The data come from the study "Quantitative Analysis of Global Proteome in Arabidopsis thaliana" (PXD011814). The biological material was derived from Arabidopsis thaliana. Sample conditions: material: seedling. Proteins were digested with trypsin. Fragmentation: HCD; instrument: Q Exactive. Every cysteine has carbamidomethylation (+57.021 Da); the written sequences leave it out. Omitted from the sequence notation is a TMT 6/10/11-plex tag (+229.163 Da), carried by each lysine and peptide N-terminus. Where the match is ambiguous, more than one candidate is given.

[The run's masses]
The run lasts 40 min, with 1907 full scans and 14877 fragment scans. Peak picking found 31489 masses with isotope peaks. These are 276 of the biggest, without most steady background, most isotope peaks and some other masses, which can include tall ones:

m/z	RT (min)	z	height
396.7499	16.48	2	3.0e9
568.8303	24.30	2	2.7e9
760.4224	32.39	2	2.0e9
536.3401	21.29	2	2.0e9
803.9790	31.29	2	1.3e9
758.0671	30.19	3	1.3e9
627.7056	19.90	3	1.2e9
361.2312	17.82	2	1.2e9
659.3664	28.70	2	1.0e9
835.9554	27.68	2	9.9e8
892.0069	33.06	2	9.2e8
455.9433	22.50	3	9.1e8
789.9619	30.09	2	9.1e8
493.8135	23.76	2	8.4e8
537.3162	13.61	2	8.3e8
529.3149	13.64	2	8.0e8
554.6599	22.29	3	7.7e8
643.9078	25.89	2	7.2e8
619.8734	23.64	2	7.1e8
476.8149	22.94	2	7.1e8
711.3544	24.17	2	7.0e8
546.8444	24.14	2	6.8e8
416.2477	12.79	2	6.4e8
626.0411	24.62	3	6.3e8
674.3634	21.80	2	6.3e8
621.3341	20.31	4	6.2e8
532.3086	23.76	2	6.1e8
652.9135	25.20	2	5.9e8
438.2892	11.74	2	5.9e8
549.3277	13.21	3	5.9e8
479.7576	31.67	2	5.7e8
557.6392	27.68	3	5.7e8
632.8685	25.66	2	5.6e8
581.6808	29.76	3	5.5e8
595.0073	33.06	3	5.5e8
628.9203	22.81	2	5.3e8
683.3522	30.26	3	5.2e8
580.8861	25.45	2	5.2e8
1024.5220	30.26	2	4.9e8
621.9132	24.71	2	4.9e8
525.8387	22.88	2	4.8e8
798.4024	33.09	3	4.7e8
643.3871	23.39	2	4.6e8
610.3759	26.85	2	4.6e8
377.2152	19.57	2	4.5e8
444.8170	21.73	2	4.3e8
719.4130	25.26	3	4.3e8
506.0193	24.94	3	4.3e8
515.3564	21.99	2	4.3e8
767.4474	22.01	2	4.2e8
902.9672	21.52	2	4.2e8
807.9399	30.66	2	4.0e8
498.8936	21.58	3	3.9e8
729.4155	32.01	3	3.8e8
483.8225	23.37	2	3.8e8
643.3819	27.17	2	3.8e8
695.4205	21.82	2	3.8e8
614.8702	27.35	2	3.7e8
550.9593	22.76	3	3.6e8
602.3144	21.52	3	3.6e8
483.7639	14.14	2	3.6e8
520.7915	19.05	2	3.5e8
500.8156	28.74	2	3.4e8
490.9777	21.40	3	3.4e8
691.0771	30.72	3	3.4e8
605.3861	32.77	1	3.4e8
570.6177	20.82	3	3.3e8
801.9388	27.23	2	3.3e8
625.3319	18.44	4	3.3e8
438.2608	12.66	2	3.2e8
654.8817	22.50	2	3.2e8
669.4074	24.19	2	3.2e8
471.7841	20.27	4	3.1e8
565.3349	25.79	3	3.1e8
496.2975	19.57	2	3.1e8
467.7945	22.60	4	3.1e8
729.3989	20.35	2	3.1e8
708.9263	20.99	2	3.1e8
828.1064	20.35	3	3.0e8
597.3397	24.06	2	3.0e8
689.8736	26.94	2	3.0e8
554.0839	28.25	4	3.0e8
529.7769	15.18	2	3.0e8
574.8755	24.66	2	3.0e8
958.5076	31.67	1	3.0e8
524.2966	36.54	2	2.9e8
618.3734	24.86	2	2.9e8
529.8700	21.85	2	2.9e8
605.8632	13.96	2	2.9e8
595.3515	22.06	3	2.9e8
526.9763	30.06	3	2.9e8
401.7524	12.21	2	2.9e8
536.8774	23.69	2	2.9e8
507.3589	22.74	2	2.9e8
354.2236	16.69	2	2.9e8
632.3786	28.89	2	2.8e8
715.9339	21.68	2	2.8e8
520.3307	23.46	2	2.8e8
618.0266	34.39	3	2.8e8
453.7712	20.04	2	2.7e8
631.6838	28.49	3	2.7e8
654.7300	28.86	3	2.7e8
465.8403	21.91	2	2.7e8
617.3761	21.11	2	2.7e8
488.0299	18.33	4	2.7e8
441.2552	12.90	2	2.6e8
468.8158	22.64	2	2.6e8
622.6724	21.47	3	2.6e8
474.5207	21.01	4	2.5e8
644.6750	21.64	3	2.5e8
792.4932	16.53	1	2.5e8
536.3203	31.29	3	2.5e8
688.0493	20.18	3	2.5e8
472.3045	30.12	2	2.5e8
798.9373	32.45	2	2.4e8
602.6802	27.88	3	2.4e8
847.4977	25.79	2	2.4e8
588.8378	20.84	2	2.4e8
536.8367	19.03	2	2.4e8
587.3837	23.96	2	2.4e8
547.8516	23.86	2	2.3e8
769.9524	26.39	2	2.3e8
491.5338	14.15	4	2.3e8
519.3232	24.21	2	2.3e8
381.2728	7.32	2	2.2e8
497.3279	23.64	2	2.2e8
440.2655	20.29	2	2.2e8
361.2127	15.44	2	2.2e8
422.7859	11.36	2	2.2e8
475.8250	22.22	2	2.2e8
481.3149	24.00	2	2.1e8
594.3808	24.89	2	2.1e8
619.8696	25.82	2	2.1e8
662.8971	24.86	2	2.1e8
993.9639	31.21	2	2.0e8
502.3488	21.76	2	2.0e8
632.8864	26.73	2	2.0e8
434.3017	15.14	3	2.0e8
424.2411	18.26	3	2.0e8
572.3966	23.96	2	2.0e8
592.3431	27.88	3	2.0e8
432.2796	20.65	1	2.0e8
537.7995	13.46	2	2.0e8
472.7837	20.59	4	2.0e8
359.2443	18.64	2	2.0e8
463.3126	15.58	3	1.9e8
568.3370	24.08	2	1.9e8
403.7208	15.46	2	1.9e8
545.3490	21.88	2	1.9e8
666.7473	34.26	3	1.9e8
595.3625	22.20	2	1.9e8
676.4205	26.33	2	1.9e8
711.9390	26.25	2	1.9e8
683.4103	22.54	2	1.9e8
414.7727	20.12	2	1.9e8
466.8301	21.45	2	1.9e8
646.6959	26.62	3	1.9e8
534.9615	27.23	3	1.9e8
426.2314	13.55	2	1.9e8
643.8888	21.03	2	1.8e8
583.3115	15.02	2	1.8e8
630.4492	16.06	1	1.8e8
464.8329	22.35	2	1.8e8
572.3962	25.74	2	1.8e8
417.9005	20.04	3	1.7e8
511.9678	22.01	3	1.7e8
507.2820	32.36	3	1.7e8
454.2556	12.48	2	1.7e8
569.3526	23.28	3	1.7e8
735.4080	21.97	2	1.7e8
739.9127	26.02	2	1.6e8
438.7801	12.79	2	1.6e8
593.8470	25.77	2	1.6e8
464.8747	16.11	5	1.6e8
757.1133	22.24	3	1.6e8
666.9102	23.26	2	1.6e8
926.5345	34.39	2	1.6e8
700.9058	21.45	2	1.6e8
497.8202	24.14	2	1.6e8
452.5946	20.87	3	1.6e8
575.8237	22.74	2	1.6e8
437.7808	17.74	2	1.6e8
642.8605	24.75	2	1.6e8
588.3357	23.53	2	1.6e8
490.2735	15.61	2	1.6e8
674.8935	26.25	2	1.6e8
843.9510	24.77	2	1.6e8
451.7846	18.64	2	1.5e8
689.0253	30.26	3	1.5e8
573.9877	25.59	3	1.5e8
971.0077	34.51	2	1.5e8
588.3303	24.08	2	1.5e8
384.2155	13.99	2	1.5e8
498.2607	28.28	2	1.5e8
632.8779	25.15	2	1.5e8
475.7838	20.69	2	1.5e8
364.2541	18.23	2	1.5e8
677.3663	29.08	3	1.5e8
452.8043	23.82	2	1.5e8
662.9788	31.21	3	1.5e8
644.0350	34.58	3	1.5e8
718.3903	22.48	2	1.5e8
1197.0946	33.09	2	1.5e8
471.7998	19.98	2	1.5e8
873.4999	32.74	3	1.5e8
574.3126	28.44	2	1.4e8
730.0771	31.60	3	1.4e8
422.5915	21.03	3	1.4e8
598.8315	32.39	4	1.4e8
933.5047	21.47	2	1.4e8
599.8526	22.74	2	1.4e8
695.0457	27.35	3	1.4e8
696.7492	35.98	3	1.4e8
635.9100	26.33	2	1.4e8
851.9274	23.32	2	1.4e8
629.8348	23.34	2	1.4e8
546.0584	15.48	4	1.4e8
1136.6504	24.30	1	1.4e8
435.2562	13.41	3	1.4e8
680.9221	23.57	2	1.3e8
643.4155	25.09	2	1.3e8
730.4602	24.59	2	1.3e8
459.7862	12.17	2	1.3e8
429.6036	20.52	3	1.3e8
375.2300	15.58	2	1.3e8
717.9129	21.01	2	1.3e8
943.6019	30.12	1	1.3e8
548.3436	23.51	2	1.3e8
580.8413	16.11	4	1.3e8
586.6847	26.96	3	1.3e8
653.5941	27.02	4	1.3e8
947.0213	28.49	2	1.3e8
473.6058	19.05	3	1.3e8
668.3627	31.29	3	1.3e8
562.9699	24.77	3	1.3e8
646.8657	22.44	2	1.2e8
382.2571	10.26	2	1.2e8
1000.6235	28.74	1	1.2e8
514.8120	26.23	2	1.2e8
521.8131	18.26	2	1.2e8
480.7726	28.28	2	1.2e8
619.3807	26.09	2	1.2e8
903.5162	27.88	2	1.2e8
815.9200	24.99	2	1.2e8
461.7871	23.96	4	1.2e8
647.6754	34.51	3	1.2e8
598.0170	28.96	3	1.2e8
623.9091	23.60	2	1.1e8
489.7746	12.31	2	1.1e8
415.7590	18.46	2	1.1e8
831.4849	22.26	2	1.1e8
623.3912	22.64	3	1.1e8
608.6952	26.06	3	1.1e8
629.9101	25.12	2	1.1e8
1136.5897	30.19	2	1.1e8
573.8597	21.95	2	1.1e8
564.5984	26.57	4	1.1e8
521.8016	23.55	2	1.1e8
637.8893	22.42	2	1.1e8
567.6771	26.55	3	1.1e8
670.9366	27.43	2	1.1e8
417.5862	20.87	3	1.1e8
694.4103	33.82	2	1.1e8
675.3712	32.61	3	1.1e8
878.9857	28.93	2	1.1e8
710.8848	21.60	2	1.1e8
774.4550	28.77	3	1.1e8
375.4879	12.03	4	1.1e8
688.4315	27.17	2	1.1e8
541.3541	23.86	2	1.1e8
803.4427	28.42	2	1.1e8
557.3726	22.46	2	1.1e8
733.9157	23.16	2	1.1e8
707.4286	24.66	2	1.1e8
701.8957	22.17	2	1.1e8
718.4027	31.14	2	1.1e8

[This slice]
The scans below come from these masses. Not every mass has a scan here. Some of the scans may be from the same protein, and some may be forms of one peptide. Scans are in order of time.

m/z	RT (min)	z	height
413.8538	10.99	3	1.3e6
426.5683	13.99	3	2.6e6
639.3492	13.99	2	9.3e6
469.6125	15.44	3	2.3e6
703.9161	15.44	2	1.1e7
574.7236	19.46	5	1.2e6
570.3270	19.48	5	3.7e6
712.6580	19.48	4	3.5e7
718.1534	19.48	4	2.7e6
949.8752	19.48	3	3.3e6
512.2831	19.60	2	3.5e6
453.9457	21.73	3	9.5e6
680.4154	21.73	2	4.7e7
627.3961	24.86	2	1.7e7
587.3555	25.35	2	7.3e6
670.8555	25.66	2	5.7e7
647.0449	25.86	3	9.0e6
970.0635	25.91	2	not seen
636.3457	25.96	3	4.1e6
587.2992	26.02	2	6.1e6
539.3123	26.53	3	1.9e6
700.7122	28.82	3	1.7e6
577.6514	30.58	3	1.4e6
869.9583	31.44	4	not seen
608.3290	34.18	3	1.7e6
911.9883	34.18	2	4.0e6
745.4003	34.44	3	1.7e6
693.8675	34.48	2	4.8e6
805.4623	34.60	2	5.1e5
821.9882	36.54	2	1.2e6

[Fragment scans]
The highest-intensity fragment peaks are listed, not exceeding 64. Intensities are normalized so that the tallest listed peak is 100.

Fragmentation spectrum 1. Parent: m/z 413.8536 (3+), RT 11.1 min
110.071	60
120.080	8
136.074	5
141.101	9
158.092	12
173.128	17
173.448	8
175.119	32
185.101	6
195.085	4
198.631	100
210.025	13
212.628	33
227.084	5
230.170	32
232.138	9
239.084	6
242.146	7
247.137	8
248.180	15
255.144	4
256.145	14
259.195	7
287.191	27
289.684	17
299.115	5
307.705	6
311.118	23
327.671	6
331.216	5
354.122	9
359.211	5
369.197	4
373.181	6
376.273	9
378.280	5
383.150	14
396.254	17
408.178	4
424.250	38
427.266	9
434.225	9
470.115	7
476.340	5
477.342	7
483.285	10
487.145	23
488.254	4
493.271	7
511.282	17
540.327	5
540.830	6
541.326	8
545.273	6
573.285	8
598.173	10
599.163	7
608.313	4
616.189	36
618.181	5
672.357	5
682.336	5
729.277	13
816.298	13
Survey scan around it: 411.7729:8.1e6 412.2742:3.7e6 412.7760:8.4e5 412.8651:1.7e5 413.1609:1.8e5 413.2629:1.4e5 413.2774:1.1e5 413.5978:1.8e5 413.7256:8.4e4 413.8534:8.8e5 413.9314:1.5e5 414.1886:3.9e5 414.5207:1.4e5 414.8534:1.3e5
Putative peptide: unknown

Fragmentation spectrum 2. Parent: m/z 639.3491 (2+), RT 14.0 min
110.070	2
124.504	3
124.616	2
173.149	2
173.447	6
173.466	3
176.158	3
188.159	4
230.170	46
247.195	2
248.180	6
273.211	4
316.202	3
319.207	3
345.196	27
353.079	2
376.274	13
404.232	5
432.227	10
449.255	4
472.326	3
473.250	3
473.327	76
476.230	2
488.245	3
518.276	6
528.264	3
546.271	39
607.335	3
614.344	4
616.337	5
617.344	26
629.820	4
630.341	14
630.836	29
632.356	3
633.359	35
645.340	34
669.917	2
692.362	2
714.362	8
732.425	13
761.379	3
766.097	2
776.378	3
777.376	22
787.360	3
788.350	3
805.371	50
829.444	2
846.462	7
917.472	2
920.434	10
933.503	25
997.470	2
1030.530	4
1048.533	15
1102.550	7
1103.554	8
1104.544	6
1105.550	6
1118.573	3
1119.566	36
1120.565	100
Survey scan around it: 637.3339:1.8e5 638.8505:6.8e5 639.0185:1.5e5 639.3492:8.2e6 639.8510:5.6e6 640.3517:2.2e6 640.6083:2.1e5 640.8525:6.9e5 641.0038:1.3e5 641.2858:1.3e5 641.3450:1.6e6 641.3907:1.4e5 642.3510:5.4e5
Putative peptide: DSNVCPK 99%
Protein: L-ascorbate peroxidase 3 (APX3, Q42564)
Annotated peaks:
473.327 → y2
805.371 → b5
230.170 → intact tag
546.271 → b3
633.359 → y3
645.340 → b4
630.836 → parent-NH3++
345.196 → b1
617.344 → a4
933.503 → y6
777.376 → a5
630.341 → parent-H2O++
732.425 → y4
376.274 → y1
432.227 → b2
846.462 → y5
518.276 → a3
404.232 → a2
616.337 → y3-NH3
787.360 → b5-H2O
788.350 → b5-NH3
528.264 → b3-H2O
829.444 → y5-NH3

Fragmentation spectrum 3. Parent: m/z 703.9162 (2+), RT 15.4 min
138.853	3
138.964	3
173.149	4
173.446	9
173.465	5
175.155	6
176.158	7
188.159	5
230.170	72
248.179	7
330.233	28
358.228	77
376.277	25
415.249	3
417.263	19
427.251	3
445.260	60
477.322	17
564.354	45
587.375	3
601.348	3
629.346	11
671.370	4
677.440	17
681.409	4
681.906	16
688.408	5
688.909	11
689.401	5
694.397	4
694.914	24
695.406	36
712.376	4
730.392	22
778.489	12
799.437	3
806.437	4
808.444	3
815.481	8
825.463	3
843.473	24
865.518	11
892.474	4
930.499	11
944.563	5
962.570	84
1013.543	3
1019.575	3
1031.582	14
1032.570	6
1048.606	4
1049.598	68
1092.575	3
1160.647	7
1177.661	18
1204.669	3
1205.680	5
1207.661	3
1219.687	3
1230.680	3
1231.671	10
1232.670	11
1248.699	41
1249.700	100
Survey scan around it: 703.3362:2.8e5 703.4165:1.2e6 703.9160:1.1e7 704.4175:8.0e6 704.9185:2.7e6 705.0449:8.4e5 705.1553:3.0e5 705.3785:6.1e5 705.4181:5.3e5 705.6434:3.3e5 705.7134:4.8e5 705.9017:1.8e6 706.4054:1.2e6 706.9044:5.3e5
Putative peptide: QSPSTISTK 99%
Protein: Cell division protein FtsZ homolog 1, chloroplastic (FTSZ1, Q42545)
Annotated peaks:
962.570 → y7
358.228 → b1
230.170 → intact tag
1049.598 → y8
445.260 → b2
564.354 → y3
695.406 → parent-NH3++
330.233 → a1
376.277 → y1
843.473 → b6
694.914 → parent-H2O++
730.392 → b5
417.263 → a2
477.322 → y2
677.440 → y4
1031.582 → y8-H2O
778.489 → y5
629.346 → b4
930.499 → b7
865.518 → y6
815.481 → a6
1032.570 → y8-NH3
944.563 → y7-H2O
712.376 → b5-H2O
601.348 → a4
825.463 → b6-H2O
427.251 → b2-H2O
1013.543 → b8-H2O

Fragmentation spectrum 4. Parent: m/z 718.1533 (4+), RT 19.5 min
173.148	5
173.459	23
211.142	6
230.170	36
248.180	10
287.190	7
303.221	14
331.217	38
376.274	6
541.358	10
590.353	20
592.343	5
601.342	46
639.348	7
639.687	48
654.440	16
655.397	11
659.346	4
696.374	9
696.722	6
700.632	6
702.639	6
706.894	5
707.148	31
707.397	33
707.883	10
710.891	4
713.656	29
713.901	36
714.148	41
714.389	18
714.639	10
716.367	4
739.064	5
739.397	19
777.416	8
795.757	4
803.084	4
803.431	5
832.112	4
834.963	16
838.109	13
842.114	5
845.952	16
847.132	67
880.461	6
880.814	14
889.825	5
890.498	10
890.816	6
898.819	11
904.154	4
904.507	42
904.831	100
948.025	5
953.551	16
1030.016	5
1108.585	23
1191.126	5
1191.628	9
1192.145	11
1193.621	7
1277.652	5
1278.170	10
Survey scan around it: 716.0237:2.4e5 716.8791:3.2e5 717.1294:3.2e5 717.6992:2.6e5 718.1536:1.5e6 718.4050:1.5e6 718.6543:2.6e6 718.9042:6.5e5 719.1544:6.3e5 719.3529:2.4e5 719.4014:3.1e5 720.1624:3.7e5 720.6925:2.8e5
Putative peptide: TPLIPSDEKNDTKEESK and a sodium ion in place of a proton (+21.982 Da), position not fixed by the fragments 40%
Protein: Ankyrin repeat domain-containing protein 2B (AKR2B, Q29Q26), if the peptide is right
Annotated peaks:
847.132 → y16+++
714.148 → parent-NH3++++ isotope
331.217 → b1
713.901 → parent-NH3++++
230.170 → intact tag
713.656 → parent-H2O++++
1108.585 → y13++
590.353 → y6++
739.397 → y13+++
654.440 → b4
845.952 → b11++
303.221 → a1
541.358 → b3
696.374 → y8-NH3++
639.348 → y7-NH3++
376.274 → y1
948.025 → y10++
592.343 → y3
832.112 → b16+++

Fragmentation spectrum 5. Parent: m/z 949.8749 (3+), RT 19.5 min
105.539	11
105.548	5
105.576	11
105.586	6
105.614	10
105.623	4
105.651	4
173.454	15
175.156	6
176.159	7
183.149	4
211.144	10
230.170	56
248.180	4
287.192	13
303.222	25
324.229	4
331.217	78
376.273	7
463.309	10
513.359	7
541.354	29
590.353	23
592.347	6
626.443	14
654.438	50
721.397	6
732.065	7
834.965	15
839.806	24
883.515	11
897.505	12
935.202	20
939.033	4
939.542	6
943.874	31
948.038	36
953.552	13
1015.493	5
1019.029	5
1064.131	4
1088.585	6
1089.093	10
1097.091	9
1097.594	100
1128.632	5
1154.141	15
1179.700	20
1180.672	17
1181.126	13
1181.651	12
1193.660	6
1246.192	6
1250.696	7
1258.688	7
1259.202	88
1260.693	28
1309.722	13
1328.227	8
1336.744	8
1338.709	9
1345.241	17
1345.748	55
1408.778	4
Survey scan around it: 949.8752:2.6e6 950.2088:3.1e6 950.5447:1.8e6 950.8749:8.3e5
Putative peptide: TPLIPSDEKNDTKEESK 99%
Protein: Ankyrin repeat domain-containing protein 2B (AKR2B, Q29Q26)
Annotated peaks:
1097.594 → y13++
1259.202 → y16++
331.217 → b1
230.170 → intact tag
654.438 → b4
948.038 → y10++
943.874 → parent-H2O+++
541.354 → b3
303.222 → a1
839.806 → y16+++
590.353 → y6++
1179.700 → y6
834.965 → b11++
1154.141 → y14++
626.443 → a4
953.552 → b7
883.515 → y9++
463.309 → y2
211.144 → int. PL
1089.093 → y13-NH3++
376.273 → y1
1250.696 → y16-NH3++
513.359 → a3
939.542 → y10-H2O++ isotope
1088.585 → y13-H2O++
592.347 → y3
721.397 → y4
1128.632 → b14++
183.149 → int. PL-CO
1408.778 → y8
939.033 → y10-H2O++
324.229 → int. PLI
1064.131 → b13++

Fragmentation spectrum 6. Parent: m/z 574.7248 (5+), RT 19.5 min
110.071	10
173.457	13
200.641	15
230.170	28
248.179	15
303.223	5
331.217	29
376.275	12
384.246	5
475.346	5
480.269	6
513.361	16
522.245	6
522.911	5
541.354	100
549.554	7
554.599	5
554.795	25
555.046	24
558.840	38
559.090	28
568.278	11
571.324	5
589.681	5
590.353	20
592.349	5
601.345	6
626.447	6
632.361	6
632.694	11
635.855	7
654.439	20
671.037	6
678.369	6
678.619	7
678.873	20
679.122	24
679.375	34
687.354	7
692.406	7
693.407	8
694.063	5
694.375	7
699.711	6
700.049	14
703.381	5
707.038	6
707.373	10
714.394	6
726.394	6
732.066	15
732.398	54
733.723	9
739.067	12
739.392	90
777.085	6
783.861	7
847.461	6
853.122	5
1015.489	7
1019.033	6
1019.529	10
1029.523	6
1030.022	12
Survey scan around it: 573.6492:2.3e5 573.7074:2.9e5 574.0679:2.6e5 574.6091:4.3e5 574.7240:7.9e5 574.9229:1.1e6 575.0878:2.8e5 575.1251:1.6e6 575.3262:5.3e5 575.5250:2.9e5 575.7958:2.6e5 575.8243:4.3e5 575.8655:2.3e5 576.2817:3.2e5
Putative peptide: TPLIPSDEKNDTKEESK and a sodium ion in place of a proton (+21.982 Da), position not fixed by the fragments 40%
Protein: Ankyrin repeat domain-containing protein 2B (AKR2B, Q29Q26), if the peptide is right
Annotated peaks:
541.354 → b3
739.392 → y13+++
331.217 → b1
230.170 → intact tag
590.353 → y6++
654.439 → b4
513.361 → a3
376.275 → y1
707.373 → y12+++ isotope
707.038 → y12+++
777.085 → y14+++
626.447 → a4
571.324 → parent-NH3^5
303.223 → a1
703.381 → y4-H2O
592.349 → y3

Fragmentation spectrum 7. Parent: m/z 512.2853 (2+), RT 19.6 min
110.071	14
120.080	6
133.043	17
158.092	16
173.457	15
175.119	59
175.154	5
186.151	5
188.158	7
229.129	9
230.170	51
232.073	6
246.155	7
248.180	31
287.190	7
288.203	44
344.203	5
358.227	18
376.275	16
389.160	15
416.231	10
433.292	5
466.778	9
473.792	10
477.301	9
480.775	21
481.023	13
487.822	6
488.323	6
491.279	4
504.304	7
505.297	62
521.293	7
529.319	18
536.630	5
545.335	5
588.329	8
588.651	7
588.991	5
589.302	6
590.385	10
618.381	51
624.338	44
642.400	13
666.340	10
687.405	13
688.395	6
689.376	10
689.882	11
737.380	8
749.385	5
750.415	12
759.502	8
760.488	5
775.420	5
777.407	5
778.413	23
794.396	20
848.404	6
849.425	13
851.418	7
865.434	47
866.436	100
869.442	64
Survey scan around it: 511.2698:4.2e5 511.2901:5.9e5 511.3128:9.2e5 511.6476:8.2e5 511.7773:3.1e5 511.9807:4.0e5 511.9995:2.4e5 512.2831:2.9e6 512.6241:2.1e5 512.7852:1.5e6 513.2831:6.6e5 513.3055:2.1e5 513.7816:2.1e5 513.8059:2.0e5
Putative peptide: GAFICAR 90%
Protein: NADPH-dependent aldehyde reductase 2, chloroplastic (ChlADR2, Q9SQR2)
Annotated peaks:
505.297 → b3
175.119 → y1
618.381 → b4
230.170 → intact tag
778.413 → b5
358.227 → b2
133.043 → immonium C(cam)
158.092 → y1-NH3
389.160 → y3-NH3
750.415 → a5
590.385 → a4
666.340 → y5
477.301 → a3
229.129 → y2-NH3
737.380 → y6
287.190 → b1
246.155 → y2
120.080 → immonium F

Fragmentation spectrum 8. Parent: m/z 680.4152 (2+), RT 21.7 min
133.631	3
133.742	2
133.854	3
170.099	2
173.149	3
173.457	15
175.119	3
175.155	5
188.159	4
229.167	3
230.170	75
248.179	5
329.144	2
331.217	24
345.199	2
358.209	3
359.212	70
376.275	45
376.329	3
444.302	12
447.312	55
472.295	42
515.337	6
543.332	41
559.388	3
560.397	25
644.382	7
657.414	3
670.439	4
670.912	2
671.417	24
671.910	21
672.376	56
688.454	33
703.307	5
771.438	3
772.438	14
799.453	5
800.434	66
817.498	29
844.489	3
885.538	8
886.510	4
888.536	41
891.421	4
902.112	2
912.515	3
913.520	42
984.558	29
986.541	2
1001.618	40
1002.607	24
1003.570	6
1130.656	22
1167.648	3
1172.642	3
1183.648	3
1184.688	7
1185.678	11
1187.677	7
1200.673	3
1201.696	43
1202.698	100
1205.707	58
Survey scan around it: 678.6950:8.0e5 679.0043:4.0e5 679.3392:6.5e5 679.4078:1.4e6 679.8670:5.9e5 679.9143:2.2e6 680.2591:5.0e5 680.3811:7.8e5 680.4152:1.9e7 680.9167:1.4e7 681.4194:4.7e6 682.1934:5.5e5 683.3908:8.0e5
Putative peptide: ELAEQIAK 99%
Protein: Ankyrin repeat domain-containing protein 2B (AKR2B, Q29Q26)
Annotated peaks:
230.170 → intact tag
359.212 → b1
800.434 → b5
672.376 → b4
447.312 → y2
376.275 → y1
913.520 → b6
472.295 → b2
543.332 → b3
888.536 → y6
1001.618 → y7
688.454 → y4
817.498 → y5
984.558 → b7
560.397 → y3
331.217 → a1
772.438 → a5
444.302 → a2
644.382 → a4
515.337 → a3
329.144 → int. AEQ

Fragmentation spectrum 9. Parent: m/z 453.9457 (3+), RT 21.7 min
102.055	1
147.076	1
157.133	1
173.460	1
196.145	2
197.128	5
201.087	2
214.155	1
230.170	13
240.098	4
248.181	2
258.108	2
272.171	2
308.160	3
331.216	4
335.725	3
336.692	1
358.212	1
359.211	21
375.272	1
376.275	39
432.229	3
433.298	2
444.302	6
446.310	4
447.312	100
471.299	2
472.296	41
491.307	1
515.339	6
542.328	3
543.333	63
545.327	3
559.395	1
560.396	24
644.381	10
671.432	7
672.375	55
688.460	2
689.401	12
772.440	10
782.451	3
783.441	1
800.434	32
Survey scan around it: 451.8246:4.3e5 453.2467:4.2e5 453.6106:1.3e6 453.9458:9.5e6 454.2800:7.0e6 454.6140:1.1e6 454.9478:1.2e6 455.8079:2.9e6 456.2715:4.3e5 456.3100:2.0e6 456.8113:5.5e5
Same neutral mass as scan 8, in a different charge state and at about the same time. Shared peaks include scan 8's b2, b3, b4, b5, y1, y2, y3 and y4.
Putative peptide: ELAEQIAK 99%
Protein: Ankyrin repeat domain-containing protein 2B (AKR2B, Q29Q26)
Annotated peaks:
447.312 → y2
543.333 → b3
672.375 → b4
472.296 → b2
376.275 → y1
800.434 → b5
560.396 → y3
359.211 → b1
230.170 → intact tag
644.381 → a4
772.440 → a5
671.432 → y4-NH3
444.302 → a2
515.339 → a3
240.098 → int. EQ-H2O
331.216 → a1
201.087 → int. AE
688.460 → y4
258.108 → int. EQ
102.055 → immonium E

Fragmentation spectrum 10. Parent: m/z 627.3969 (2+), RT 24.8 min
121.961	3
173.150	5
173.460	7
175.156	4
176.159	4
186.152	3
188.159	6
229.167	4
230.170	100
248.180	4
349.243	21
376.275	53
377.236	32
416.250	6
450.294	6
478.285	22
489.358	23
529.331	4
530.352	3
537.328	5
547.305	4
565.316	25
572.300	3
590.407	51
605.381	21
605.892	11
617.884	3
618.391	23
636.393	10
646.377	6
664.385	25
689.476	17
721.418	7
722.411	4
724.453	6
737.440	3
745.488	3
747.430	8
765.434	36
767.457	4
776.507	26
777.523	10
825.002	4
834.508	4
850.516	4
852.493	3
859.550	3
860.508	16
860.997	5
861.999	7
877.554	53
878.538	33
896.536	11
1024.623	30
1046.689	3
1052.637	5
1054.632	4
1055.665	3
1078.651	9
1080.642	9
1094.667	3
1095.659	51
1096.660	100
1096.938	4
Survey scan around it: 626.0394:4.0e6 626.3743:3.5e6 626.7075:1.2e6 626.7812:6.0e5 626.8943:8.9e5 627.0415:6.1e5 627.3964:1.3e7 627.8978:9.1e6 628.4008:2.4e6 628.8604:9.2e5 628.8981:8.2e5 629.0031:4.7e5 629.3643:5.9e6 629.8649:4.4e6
Putative peptide: FTSVTIK 99%
Protein: Probable phosphoribosylformylglycinamidine synthase, chloroplastic/mitochondrial (At1g74260, Q9M8D3)
Annotated peaks:
230.170 → intact tag
376.275 → y1
877.554 → y6
590.407 → y3
765.434 → b5
377.236 → b1
776.507 → y5
565.316 → b3
664.385 → b4
489.358 → y2
618.391 → parent-H2O++
478.285 → b2
349.243 → a1
689.476 → y4
860.508 → b6-H2O
636.393 → a4
646.377 → b4-H2O
450.294 → a2
537.328 → a3
547.305 → b3-H2O
859.550 → y6-H2O
737.440 → a5

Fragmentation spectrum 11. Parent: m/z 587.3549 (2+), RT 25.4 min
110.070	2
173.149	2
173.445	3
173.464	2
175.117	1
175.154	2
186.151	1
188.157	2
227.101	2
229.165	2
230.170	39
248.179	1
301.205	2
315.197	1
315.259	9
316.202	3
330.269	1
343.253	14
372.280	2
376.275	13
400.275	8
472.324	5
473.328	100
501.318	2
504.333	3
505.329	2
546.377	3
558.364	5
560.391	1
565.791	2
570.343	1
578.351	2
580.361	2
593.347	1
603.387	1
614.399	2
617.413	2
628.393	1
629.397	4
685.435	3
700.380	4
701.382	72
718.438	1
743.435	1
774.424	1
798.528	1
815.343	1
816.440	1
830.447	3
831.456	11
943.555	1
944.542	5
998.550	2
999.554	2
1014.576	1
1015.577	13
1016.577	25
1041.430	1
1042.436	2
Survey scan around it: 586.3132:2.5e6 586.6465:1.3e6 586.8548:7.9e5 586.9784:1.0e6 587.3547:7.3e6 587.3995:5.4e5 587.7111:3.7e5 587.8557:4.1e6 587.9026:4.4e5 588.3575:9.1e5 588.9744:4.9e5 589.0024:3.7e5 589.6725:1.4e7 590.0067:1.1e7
Putative peptide: no peptide assigned

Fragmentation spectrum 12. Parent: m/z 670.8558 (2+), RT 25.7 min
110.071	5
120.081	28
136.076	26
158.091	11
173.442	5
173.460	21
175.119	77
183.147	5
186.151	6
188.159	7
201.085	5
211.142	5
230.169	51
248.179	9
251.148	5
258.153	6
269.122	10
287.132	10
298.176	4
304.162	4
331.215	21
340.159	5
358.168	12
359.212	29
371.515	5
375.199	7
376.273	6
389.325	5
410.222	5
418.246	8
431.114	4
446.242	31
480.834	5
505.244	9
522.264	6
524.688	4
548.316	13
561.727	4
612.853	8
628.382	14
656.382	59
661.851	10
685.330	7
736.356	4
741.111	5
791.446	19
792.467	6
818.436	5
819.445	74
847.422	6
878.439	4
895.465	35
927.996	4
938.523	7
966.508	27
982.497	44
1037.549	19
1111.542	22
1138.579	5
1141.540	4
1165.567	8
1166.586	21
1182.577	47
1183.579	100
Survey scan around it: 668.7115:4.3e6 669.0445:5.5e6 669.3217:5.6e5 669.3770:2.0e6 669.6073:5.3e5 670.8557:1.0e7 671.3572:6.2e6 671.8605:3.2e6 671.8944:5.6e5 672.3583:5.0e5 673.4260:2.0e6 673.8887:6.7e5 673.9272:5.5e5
Putative peptide: ESPLYFAER 99%
Protein: Tryptophan synthase beta chain 1, chloroplastic (TSB1, P14671) (or a close relative)
Annotated peaks:
175.119 → y1
819.445 → b5
656.382 → b4
230.169 → intact tag
982.497 → y8
895.465 → y7
446.242 → b2
359.212 → b1
120.081 → immonium F
966.508 → b6
136.076 → immonium Y
1166.586 → b8
331.215 → a1
1037.549 → b7
791.446 → a5
628.382 → a4
358.168 → y3-NH3
158.091 → y1-NH3
287.132 → y2-NH3
661.851 → parent-H2O++
505.244 → y4-NH3
418.246 → a2
375.199 → y3
938.523 → a6
685.330 → y5
522.264 → y4
183.147 → int. PL-CO
201.085 → int. AE
211.142 → int. PL
304.162 → y2
298.176 → int. SPL
878.439 → y7-NH3

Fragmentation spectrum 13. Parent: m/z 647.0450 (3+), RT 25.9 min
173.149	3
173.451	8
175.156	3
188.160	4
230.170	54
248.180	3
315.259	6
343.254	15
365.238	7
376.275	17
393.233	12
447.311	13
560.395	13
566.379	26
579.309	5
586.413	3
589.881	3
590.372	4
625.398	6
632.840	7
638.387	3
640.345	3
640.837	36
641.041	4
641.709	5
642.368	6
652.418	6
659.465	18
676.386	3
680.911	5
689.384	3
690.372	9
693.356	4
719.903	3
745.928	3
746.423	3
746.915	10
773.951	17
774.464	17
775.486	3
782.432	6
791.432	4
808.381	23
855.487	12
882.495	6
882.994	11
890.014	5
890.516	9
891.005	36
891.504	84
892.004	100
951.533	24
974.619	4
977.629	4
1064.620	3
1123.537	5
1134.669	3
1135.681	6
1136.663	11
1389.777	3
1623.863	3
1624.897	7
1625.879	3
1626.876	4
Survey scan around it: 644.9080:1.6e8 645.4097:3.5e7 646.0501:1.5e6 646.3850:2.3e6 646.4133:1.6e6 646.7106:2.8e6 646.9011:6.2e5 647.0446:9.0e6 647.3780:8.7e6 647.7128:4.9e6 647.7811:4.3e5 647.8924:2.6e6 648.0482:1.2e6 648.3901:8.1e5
Putative peptide: YWNDKDVLAK 99%
Protein: Ankyrin repeat domain-containing protein 2B (AKR2B, Q29Q26)
Annotated peaks:
230.170 → intact tag
640.837 → b6++
566.379 → y6++
808.381 → b4
659.465 → y4
376.275 → y1
773.951 → y9++
447.311 → y2
560.395 → y3
393.233 → b1
746.915 → b8++
690.372 → b7++
365.238 → a1
782.432 → b9++
680.911 → y8++
579.309 → b2
693.356 → b3
641.041 → parent-H2O+++

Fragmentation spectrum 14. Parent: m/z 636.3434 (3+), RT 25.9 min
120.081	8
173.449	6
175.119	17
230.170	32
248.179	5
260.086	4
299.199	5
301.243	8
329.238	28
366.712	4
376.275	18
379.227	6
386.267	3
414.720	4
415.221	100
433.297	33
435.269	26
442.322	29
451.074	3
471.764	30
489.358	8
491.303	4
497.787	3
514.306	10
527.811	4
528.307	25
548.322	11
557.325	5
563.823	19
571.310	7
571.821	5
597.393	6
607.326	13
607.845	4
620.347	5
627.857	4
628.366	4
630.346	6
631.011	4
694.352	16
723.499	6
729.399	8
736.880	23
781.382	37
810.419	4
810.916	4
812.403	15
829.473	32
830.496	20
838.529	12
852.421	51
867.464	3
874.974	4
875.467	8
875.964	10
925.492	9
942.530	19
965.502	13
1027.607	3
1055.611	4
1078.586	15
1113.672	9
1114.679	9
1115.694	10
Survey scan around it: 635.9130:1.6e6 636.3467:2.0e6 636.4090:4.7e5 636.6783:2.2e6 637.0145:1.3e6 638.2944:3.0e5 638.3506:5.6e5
Putative peptide: RPSSGDLLASSGDFLR 99%
Protein: Protein TRANSPARENT TESTA GLABRA 1 (TTG1, Q9XGN1)
Annotated peaks:
415.221 → b6++
852.421 → y8
781.382 → y7
230.170 → intact tag
471.764 → b7++
435.269 → y3
528.307 → b8++
736.880 → b13++
942.530 → b7
563.823 → b9++
175.119 → y1
694.352 → y6
1078.586 → y10
812.403 → b6-NH3
607.326 → y5
965.502 → y9
925.492 → b7-NH3
120.081 → immonium F
630.346 → parent-H2O+++
810.916 → b14++ isotope
1055.611 → b8
810.419 → b14++
260.086 → int. SGD
1027.607 → a8
386.267 → b1

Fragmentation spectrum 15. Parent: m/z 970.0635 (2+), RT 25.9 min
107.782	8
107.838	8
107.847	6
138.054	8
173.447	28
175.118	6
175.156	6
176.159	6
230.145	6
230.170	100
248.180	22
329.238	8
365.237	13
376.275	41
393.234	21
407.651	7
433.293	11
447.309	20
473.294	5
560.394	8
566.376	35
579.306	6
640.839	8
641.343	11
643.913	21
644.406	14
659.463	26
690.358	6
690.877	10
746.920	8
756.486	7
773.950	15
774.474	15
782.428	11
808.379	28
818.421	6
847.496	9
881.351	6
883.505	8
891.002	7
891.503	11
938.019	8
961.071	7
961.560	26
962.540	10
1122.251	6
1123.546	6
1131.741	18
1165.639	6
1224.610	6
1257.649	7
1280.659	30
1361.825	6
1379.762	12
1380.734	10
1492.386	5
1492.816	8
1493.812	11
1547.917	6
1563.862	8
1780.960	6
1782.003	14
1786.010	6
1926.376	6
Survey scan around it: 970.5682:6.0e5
Same neutral mass as scan 13, at another charge and at about the same time. The peaks in common include scan 13's b8++, b9++, y1, y2, y3, y4, y6++ and y9++.
Putative peptide: YWNDKDVLAK 99%
Protein: Ankyrin repeat domain-containing protein 2B (AKR2B, Q29Q26)
Annotated peaks:
230.170 → intact tag
376.275 → y1
566.376 → y6++
1280.659 → b6
808.379 → b4
961.560 → parent-NH3++
659.463 → y4
393.234 → b1
447.309 → y2
1131.741 → y6
773.950 → y9++
365.237 → a1
641.343 → b6++ isotope
782.428 → b9++
1493.812 → b8 isotope
1563.862 → b9
1492.816 → b8
640.839 → b6++
746.920 → b8++
560.394 → y3
961.071 → parent-H2O++
756.486 → y5-H2O
579.306 → b2
1165.639 → b5
473.294 → int. DK

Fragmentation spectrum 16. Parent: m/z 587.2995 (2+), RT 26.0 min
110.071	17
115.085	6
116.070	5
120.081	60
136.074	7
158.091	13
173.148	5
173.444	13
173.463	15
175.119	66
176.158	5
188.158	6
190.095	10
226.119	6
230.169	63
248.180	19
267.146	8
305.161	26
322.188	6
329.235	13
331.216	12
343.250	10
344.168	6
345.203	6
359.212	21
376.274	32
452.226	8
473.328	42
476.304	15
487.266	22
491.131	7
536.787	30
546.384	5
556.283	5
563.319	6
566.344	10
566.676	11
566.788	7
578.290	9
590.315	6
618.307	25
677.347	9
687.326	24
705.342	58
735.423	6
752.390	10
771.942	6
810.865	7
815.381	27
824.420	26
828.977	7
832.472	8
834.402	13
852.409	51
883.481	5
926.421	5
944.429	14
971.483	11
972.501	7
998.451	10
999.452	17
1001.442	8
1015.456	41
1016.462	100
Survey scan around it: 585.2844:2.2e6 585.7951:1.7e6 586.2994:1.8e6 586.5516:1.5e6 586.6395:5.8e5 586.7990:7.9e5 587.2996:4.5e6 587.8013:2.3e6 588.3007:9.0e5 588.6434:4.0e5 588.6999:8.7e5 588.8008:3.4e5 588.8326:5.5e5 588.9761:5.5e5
Putative peptide: EQMSFFR 99%
Protein: 2-oxoglutarate (2OG) and Fe(II)-dependent oxygenase superfamily protein (2-OXOGLUTARATE, Q9LJ65)
Annotated peaks:
175.119 → y1
230.169 → intact tag
120.081 → immonium F
705.342 → b4
852.409 → b5
815.381 → y6
824.420 → a5
305.161 → y2-NH3
618.307 → b3
687.326 → y5
487.266 → b2
359.212 → b1
834.402 → b5-H2O
158.091 → y1-NH3
331.216 → a1
578.290 → parent-H2O++
677.347 → a4
452.226 → y3-NH3
344.168 → y5++
590.315 → a3
322.188 → y2
556.283 → y4

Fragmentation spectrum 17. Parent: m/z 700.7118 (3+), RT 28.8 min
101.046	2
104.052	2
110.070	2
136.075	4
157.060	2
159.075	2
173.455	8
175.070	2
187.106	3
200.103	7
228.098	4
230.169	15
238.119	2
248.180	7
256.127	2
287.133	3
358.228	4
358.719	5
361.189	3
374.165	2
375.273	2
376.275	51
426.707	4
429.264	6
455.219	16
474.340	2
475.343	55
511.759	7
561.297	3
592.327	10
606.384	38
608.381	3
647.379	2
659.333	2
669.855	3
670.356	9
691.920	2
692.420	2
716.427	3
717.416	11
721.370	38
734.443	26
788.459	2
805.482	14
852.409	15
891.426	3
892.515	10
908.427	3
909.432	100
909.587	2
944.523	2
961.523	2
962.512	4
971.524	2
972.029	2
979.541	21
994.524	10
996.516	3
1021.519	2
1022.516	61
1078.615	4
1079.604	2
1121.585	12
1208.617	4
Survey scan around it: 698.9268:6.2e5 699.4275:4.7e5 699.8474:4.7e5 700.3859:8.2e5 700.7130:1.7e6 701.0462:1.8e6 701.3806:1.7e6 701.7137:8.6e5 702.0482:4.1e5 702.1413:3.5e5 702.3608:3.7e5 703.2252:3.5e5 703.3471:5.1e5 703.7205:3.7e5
Putative peptide: QAYEMGLVSSAQMVK 99%
Protein: Protein RETICULATA-RELATED 1, chloroplastic (AN1_LOCUS23219, A0A654G4D5)
Annotated peaks:
909.432 → b6
1022.516 → b7
475.343 → y2
376.275 → y1
606.384 → y3
721.370 → b4
734.443 → y4
979.541 → y7
852.409 → b5
230.169 → intact tag
805.482 → y5
1121.585 → b8
717.416 → y4-NH3
994.524 → a7
892.515 → y6
592.327 → b3
200.103 → int. AQ
429.264 → b2
1078.615 → y8
358.228 → b1
962.512 → y7-NH3
136.075 → immonium Y
1208.617 → b9
187.106 → int. VS
716.427 → y4-H2O
287.133 → int. SAQ
891.426 → b6-H2O
961.523 → y7-H2O
159.075 → int. SA
374.165 → int. SSAQ
175.070 → int. SS
157.060 → int. SS-H2O
104.052 → immonium M
788.459 → y5-NH3

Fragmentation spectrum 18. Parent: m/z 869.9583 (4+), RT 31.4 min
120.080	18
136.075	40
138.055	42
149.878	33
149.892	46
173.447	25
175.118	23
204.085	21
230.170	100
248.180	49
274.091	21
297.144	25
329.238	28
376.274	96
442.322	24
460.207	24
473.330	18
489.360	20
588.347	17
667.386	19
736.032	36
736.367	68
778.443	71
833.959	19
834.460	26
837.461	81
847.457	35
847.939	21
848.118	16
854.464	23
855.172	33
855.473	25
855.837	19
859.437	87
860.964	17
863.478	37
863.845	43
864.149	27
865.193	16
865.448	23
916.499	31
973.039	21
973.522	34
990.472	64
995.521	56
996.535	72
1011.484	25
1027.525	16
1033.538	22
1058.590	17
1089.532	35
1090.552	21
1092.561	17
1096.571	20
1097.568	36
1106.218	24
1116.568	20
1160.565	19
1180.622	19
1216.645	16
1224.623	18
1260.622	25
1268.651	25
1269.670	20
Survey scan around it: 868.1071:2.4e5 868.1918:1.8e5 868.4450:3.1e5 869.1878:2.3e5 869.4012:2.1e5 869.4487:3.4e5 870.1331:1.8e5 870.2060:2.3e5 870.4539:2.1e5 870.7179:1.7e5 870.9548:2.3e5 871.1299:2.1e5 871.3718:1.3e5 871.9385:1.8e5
Putative peptide: SNVVDDMVASN[Deamidated]GILFEPGEHPDHVVVIK 80%
Protein: Inositol-3-phosphate synthase isozyme 1 (IPS1, P42801) (or a close relative), if the peptide is right
Annotated peaks:
230.170 → intact tag
376.274 → y1
859.437 → b6
778.443 → y12++
990.472 → b7
1089.532 → b8
916.499 → y14++
834.460 → y13-NH3++
865.448 → parent-H2O++++
973.039 → y15++
489.360 → y2
1160.565 → b9
833.959 → y13-H2O++
120.080 → immonium F

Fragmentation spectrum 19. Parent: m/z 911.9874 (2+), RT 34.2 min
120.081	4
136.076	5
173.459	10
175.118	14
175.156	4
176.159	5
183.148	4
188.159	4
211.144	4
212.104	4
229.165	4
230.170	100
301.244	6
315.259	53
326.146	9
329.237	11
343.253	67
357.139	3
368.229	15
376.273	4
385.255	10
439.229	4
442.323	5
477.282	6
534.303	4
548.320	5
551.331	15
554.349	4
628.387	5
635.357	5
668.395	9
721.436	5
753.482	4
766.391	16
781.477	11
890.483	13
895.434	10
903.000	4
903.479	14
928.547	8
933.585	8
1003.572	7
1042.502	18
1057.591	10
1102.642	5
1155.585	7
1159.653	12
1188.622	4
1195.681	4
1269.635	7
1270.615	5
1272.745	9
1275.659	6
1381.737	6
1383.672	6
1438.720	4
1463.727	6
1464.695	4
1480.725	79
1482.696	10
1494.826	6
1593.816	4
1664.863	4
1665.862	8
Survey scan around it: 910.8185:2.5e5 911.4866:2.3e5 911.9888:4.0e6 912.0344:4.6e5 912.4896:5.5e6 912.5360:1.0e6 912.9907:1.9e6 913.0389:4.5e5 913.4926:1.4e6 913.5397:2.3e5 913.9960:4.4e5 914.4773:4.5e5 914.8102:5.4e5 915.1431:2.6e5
Putative peptide: LPNNLFEMSYPLR 99%
Protein: Protein RETICULATA-RELATED 1, chloroplastic (AN1_LOCUS23219, A0A654G4D5)
Annotated peaks:
230.170 → intact tag
1480.725 → y12
343.253 → b1
315.259 → a1
1042.502 → y8
766.391 → y6
368.229 → y3-NH3
175.118 → y1
903.479 → parent-NH3++
781.477 → b5
1057.591 → b7
895.434 → y7
385.255 → y3
668.395 → b4
326.146 → int. PNN
928.547 → b6
1269.635 → y10
1155.585 → y9
1275.659 → b9
1383.672 → y11
635.357 → y5
548.320 → y4
136.076 → immonium Y
212.104 → int. PN
1438.720 → b10
120.081 → immonium F
1188.622 → b8
211.144 → int. PL
439.229 → int. PNNL
183.148 → int. PL-CO
554.349 → b3
753.482 → a5

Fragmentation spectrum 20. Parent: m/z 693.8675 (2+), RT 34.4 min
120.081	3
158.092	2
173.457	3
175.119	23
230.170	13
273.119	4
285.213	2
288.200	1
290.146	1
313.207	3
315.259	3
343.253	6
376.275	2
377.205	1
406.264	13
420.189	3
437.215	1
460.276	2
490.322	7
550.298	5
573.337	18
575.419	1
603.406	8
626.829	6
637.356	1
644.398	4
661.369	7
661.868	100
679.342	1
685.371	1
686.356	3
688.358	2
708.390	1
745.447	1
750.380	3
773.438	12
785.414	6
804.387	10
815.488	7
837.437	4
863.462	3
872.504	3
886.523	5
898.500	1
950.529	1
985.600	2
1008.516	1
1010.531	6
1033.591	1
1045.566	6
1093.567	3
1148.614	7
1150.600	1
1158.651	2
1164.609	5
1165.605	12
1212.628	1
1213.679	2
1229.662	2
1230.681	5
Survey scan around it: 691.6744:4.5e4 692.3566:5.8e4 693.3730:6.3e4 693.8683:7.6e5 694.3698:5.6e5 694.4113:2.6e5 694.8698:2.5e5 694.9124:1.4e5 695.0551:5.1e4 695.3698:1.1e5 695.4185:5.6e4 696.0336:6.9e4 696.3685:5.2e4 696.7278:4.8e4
Putative peptide: M[Oxidation]FLAEIFDR 99%
Protein: Protein RETICULATA-RELATED 1, chloroplastic (AN1_LOCUS23219, A0A654G4D5)
Annotated peaks:
661.868 → parent-CH4SO++
175.119 → y1
230.170 → intact tag
773.438 → b5-CH4SO
1148.614 → b8-CH4SO
1010.531 → y8
886.523 → b6-CH4SO
550.298 → y4
837.437 → b5
644.398 → b4-CH4SO
273.119 → y2-NH3
120.081 → immonium F
863.462 → y7
750.380 → y6
420.189 → y3-NH3
460.276 → b2-CH4SO
158.092 → y1-NH3
950.529 → b6
377.205 → b1
708.390 → b4
290.146 → y2
1033.591 → b7-CH4SO
679.342 → y5
637.356 → b3
437.215 → y3
Likely interfering peptide: IFLPDGLLDR, 2+, precursor 694.41. Ions: b2 490.322, y5 573.337, b3 603.406, y6 688.358, y7 785.414, b5 815.488, b6 872.504, y8 898.500, y9 1045.566

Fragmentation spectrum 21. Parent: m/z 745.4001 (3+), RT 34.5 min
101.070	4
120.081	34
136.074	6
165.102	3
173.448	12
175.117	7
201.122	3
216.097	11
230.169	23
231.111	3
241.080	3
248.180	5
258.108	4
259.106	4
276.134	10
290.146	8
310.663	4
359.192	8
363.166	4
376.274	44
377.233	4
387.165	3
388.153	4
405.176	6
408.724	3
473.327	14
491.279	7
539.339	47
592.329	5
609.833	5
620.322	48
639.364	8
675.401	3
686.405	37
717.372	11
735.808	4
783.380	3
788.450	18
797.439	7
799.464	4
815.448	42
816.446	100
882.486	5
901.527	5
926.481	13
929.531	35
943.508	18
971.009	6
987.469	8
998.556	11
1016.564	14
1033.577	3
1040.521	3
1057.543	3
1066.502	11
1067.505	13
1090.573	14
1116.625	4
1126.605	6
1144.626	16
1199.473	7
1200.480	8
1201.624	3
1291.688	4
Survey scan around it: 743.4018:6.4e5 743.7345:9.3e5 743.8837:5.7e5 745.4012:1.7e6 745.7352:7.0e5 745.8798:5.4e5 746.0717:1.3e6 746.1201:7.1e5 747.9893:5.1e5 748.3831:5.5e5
Putative peptide: FNEPVLSQFQEFYK 99%
Protein: Probable phosphoribosylformylglycinamidine synthase, chloroplastic/mitochondrial (At1g74260, Q9M8D3)
Annotated peaks:
816.446 → b5
620.322 → b3
539.339 → y2
376.274 → y1
815.448 → y4
686.405 → y3
929.531 → b6
120.081 → immonium F
230.169 → intact tag
788.450 → a5
943.508 → y5
1144.626 → b8
1090.573 → y6
1016.564 → b7
926.481 → y5-NH3
717.372 → b4
216.097 → int. SQ
998.556 → b7-H2O
276.134 → int. QF
797.439 → y4-H2O
491.279 → b2
136.074 → immonium Y
405.176 → int. FQE
1126.605 → b8-H2O
592.329 → a3
901.527 → a6
1291.688 → b9
258.108 → int. QE
363.166 → int. SQF
101.070 → immonium Q
377.233 → b1
1116.625 → a8
201.122 → int. LS
1201.624 → y7-NH3
387.165 → int. FQE-H2O

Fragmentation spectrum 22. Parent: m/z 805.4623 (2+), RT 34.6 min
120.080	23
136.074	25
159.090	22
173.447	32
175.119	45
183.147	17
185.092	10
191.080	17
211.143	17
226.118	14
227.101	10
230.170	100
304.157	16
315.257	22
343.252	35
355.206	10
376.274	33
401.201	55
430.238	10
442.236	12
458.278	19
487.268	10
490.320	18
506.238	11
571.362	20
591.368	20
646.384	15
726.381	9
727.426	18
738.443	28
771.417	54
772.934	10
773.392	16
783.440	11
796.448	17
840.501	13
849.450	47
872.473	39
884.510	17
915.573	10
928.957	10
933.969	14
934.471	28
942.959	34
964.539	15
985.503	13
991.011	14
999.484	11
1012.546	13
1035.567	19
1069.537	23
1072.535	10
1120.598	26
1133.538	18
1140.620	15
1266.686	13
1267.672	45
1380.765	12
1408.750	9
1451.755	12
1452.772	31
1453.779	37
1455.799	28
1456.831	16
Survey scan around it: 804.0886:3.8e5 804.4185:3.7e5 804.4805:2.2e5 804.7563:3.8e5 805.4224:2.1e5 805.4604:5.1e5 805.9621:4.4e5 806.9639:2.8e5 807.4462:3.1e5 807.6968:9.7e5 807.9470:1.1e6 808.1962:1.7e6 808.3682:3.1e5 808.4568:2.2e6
Putative peptide: LFTFPEAISISR 99%
Protein: Exocyst subunit Exo70 family protein (At3g14090, A0A384KCC1)
Annotated peaks:
230.170 → intact tag
401.201 → int. EAIS
175.119 → y1
1267.672 → y11
872.473 → y8
343.252 → b1
738.443 → b4
1120.598 → y10
120.080 → immonium F
315.257 → a1
591.368 → b3
1035.567 → b7
490.320 → b2
796.448 → parent-H2O++
964.539 → b6
646.384 → y6

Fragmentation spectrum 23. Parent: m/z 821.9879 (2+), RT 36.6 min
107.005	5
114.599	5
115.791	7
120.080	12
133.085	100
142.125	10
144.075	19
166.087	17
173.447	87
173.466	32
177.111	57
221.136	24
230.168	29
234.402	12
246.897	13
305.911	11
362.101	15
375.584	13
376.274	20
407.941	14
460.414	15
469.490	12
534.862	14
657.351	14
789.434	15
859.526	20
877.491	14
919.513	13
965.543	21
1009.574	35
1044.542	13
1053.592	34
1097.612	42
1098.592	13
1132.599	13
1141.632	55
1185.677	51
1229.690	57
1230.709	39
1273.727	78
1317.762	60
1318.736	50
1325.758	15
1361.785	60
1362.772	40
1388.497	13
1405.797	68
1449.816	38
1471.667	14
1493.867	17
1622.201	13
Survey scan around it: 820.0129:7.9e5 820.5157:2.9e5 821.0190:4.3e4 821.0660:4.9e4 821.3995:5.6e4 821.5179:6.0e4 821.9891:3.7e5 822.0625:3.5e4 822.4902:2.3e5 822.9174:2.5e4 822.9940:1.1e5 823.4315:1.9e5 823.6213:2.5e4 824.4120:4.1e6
Putative peptide: unassigned

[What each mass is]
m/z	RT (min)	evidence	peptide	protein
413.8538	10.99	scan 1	unknown	-
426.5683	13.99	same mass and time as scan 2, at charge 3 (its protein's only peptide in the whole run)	DSNVCPK	APX3 (rests on one peptide)
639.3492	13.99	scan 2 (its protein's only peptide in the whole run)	DSNVCPK	APX3 (rests on one peptide)
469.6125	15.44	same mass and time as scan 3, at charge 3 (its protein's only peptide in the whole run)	QSPSTISTK	FTSZ1 (rests on one peptide)
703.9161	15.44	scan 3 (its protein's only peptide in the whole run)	QSPSTISTK	FTSZ1 (rests on one peptide)
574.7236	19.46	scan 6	TPLIPSDEKNDTKEESK and a sodium ion in place of a proton (+21.982 Da), position not fixed by the fragments (only a guess)	AKR2B, if the peptide is right
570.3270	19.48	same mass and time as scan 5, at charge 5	TPLIPSDEKNDTKEESK	AKR2B
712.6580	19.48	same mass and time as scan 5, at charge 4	TPLIPSDEKNDTKEESK	AKR2B
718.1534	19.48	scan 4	TPLIPSDEKNDTKEESK and a sodium ion in place of a proton (+21.982 Da), position not fixed by the fragments (only a guess)	AKR2B, if the peptide is right
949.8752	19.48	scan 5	TPLIPSDEKNDTKEESK	AKR2B
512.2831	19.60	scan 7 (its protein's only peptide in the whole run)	GAFICAR	ChlADR2 (rests on one peptide)
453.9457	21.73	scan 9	ELAEQIAK	AKR2B
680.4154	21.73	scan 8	ELAEQIAK	AKR2B
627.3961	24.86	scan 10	FTSVTIK	At1g74260
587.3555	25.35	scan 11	unknown	-
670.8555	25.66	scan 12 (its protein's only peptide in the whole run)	ESPLYFAER	TSB1 (or a close relative) (rests on one peptide)
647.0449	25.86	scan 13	YWNDKDVLAK	AKR2B
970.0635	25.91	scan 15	YWNDKDVLAK	AKR2B
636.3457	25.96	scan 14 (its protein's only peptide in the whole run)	RPSSGDLLASSGDFLR	TTG1 (rests on one peptide)
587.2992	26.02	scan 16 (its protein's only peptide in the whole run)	EQMSFFR	2-OXOGLUTARATE (rests on one peptide)
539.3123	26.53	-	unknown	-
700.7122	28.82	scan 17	QAYEMGLVSSAQMVK	Protein RETICULATA-RELATED 1, chloroplastic (A0A654G4D5)
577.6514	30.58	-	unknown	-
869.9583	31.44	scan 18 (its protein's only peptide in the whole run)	SNVVDDMVASN[Deamidated]GILFEPGEHPDHVVVIK (uncertain)	IPS1 (or a close relative), if the peptide is right (rests on one peptide)
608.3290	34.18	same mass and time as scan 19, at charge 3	LPNNLFEMSYPLR	Protein RETICULATA-RELATED 1, chloroplastic (A0A654G4D5)
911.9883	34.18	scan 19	LPNNLFEMSYPLR	Protein RETICULATA-RELATED 1, chloroplastic (A0A654G4D5)
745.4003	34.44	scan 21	FNEPVLSQFQEFYK	At1g74260
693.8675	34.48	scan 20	M[Oxidation]FLAEIFDR	Protein RETICULATA-RELATED 1, chloroplastic (A0A654G4D5)
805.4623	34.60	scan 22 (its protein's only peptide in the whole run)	LFTFPEAISISR	Exocyst subunit Exo70 family protein (A0A384KCC1) (rests on one peptide)
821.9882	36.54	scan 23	unknown	-

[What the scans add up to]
- Scans 5, 8, 9, 13 and 15: 3 peptides of Ankyrin repeat domain-containing protein 2B (AKR2B, Q29Q26). These scans cover residues 8-24, 67-74 and 183-192 of its 344 residues. Scans 4 and 6 may belong here too.
- Scans 10 and 21: 2 peptides of Probable phosphoribosylformylglycinamidine synthase, chloroplastic/mitochondrial (At1g74260, Q9M8D3). These scans cover residues 1212-1225 and 1275-1281 of its 1407 residues.
- Scans 17, 19 and 20: 3 peptides of Protein RETICULATA-RELATED 1, chloroplastic (AN1_LOCUS23219, A0A654G4D5). These scans cover residues 166-174, 197-211 and 320-332 of its 521 residues.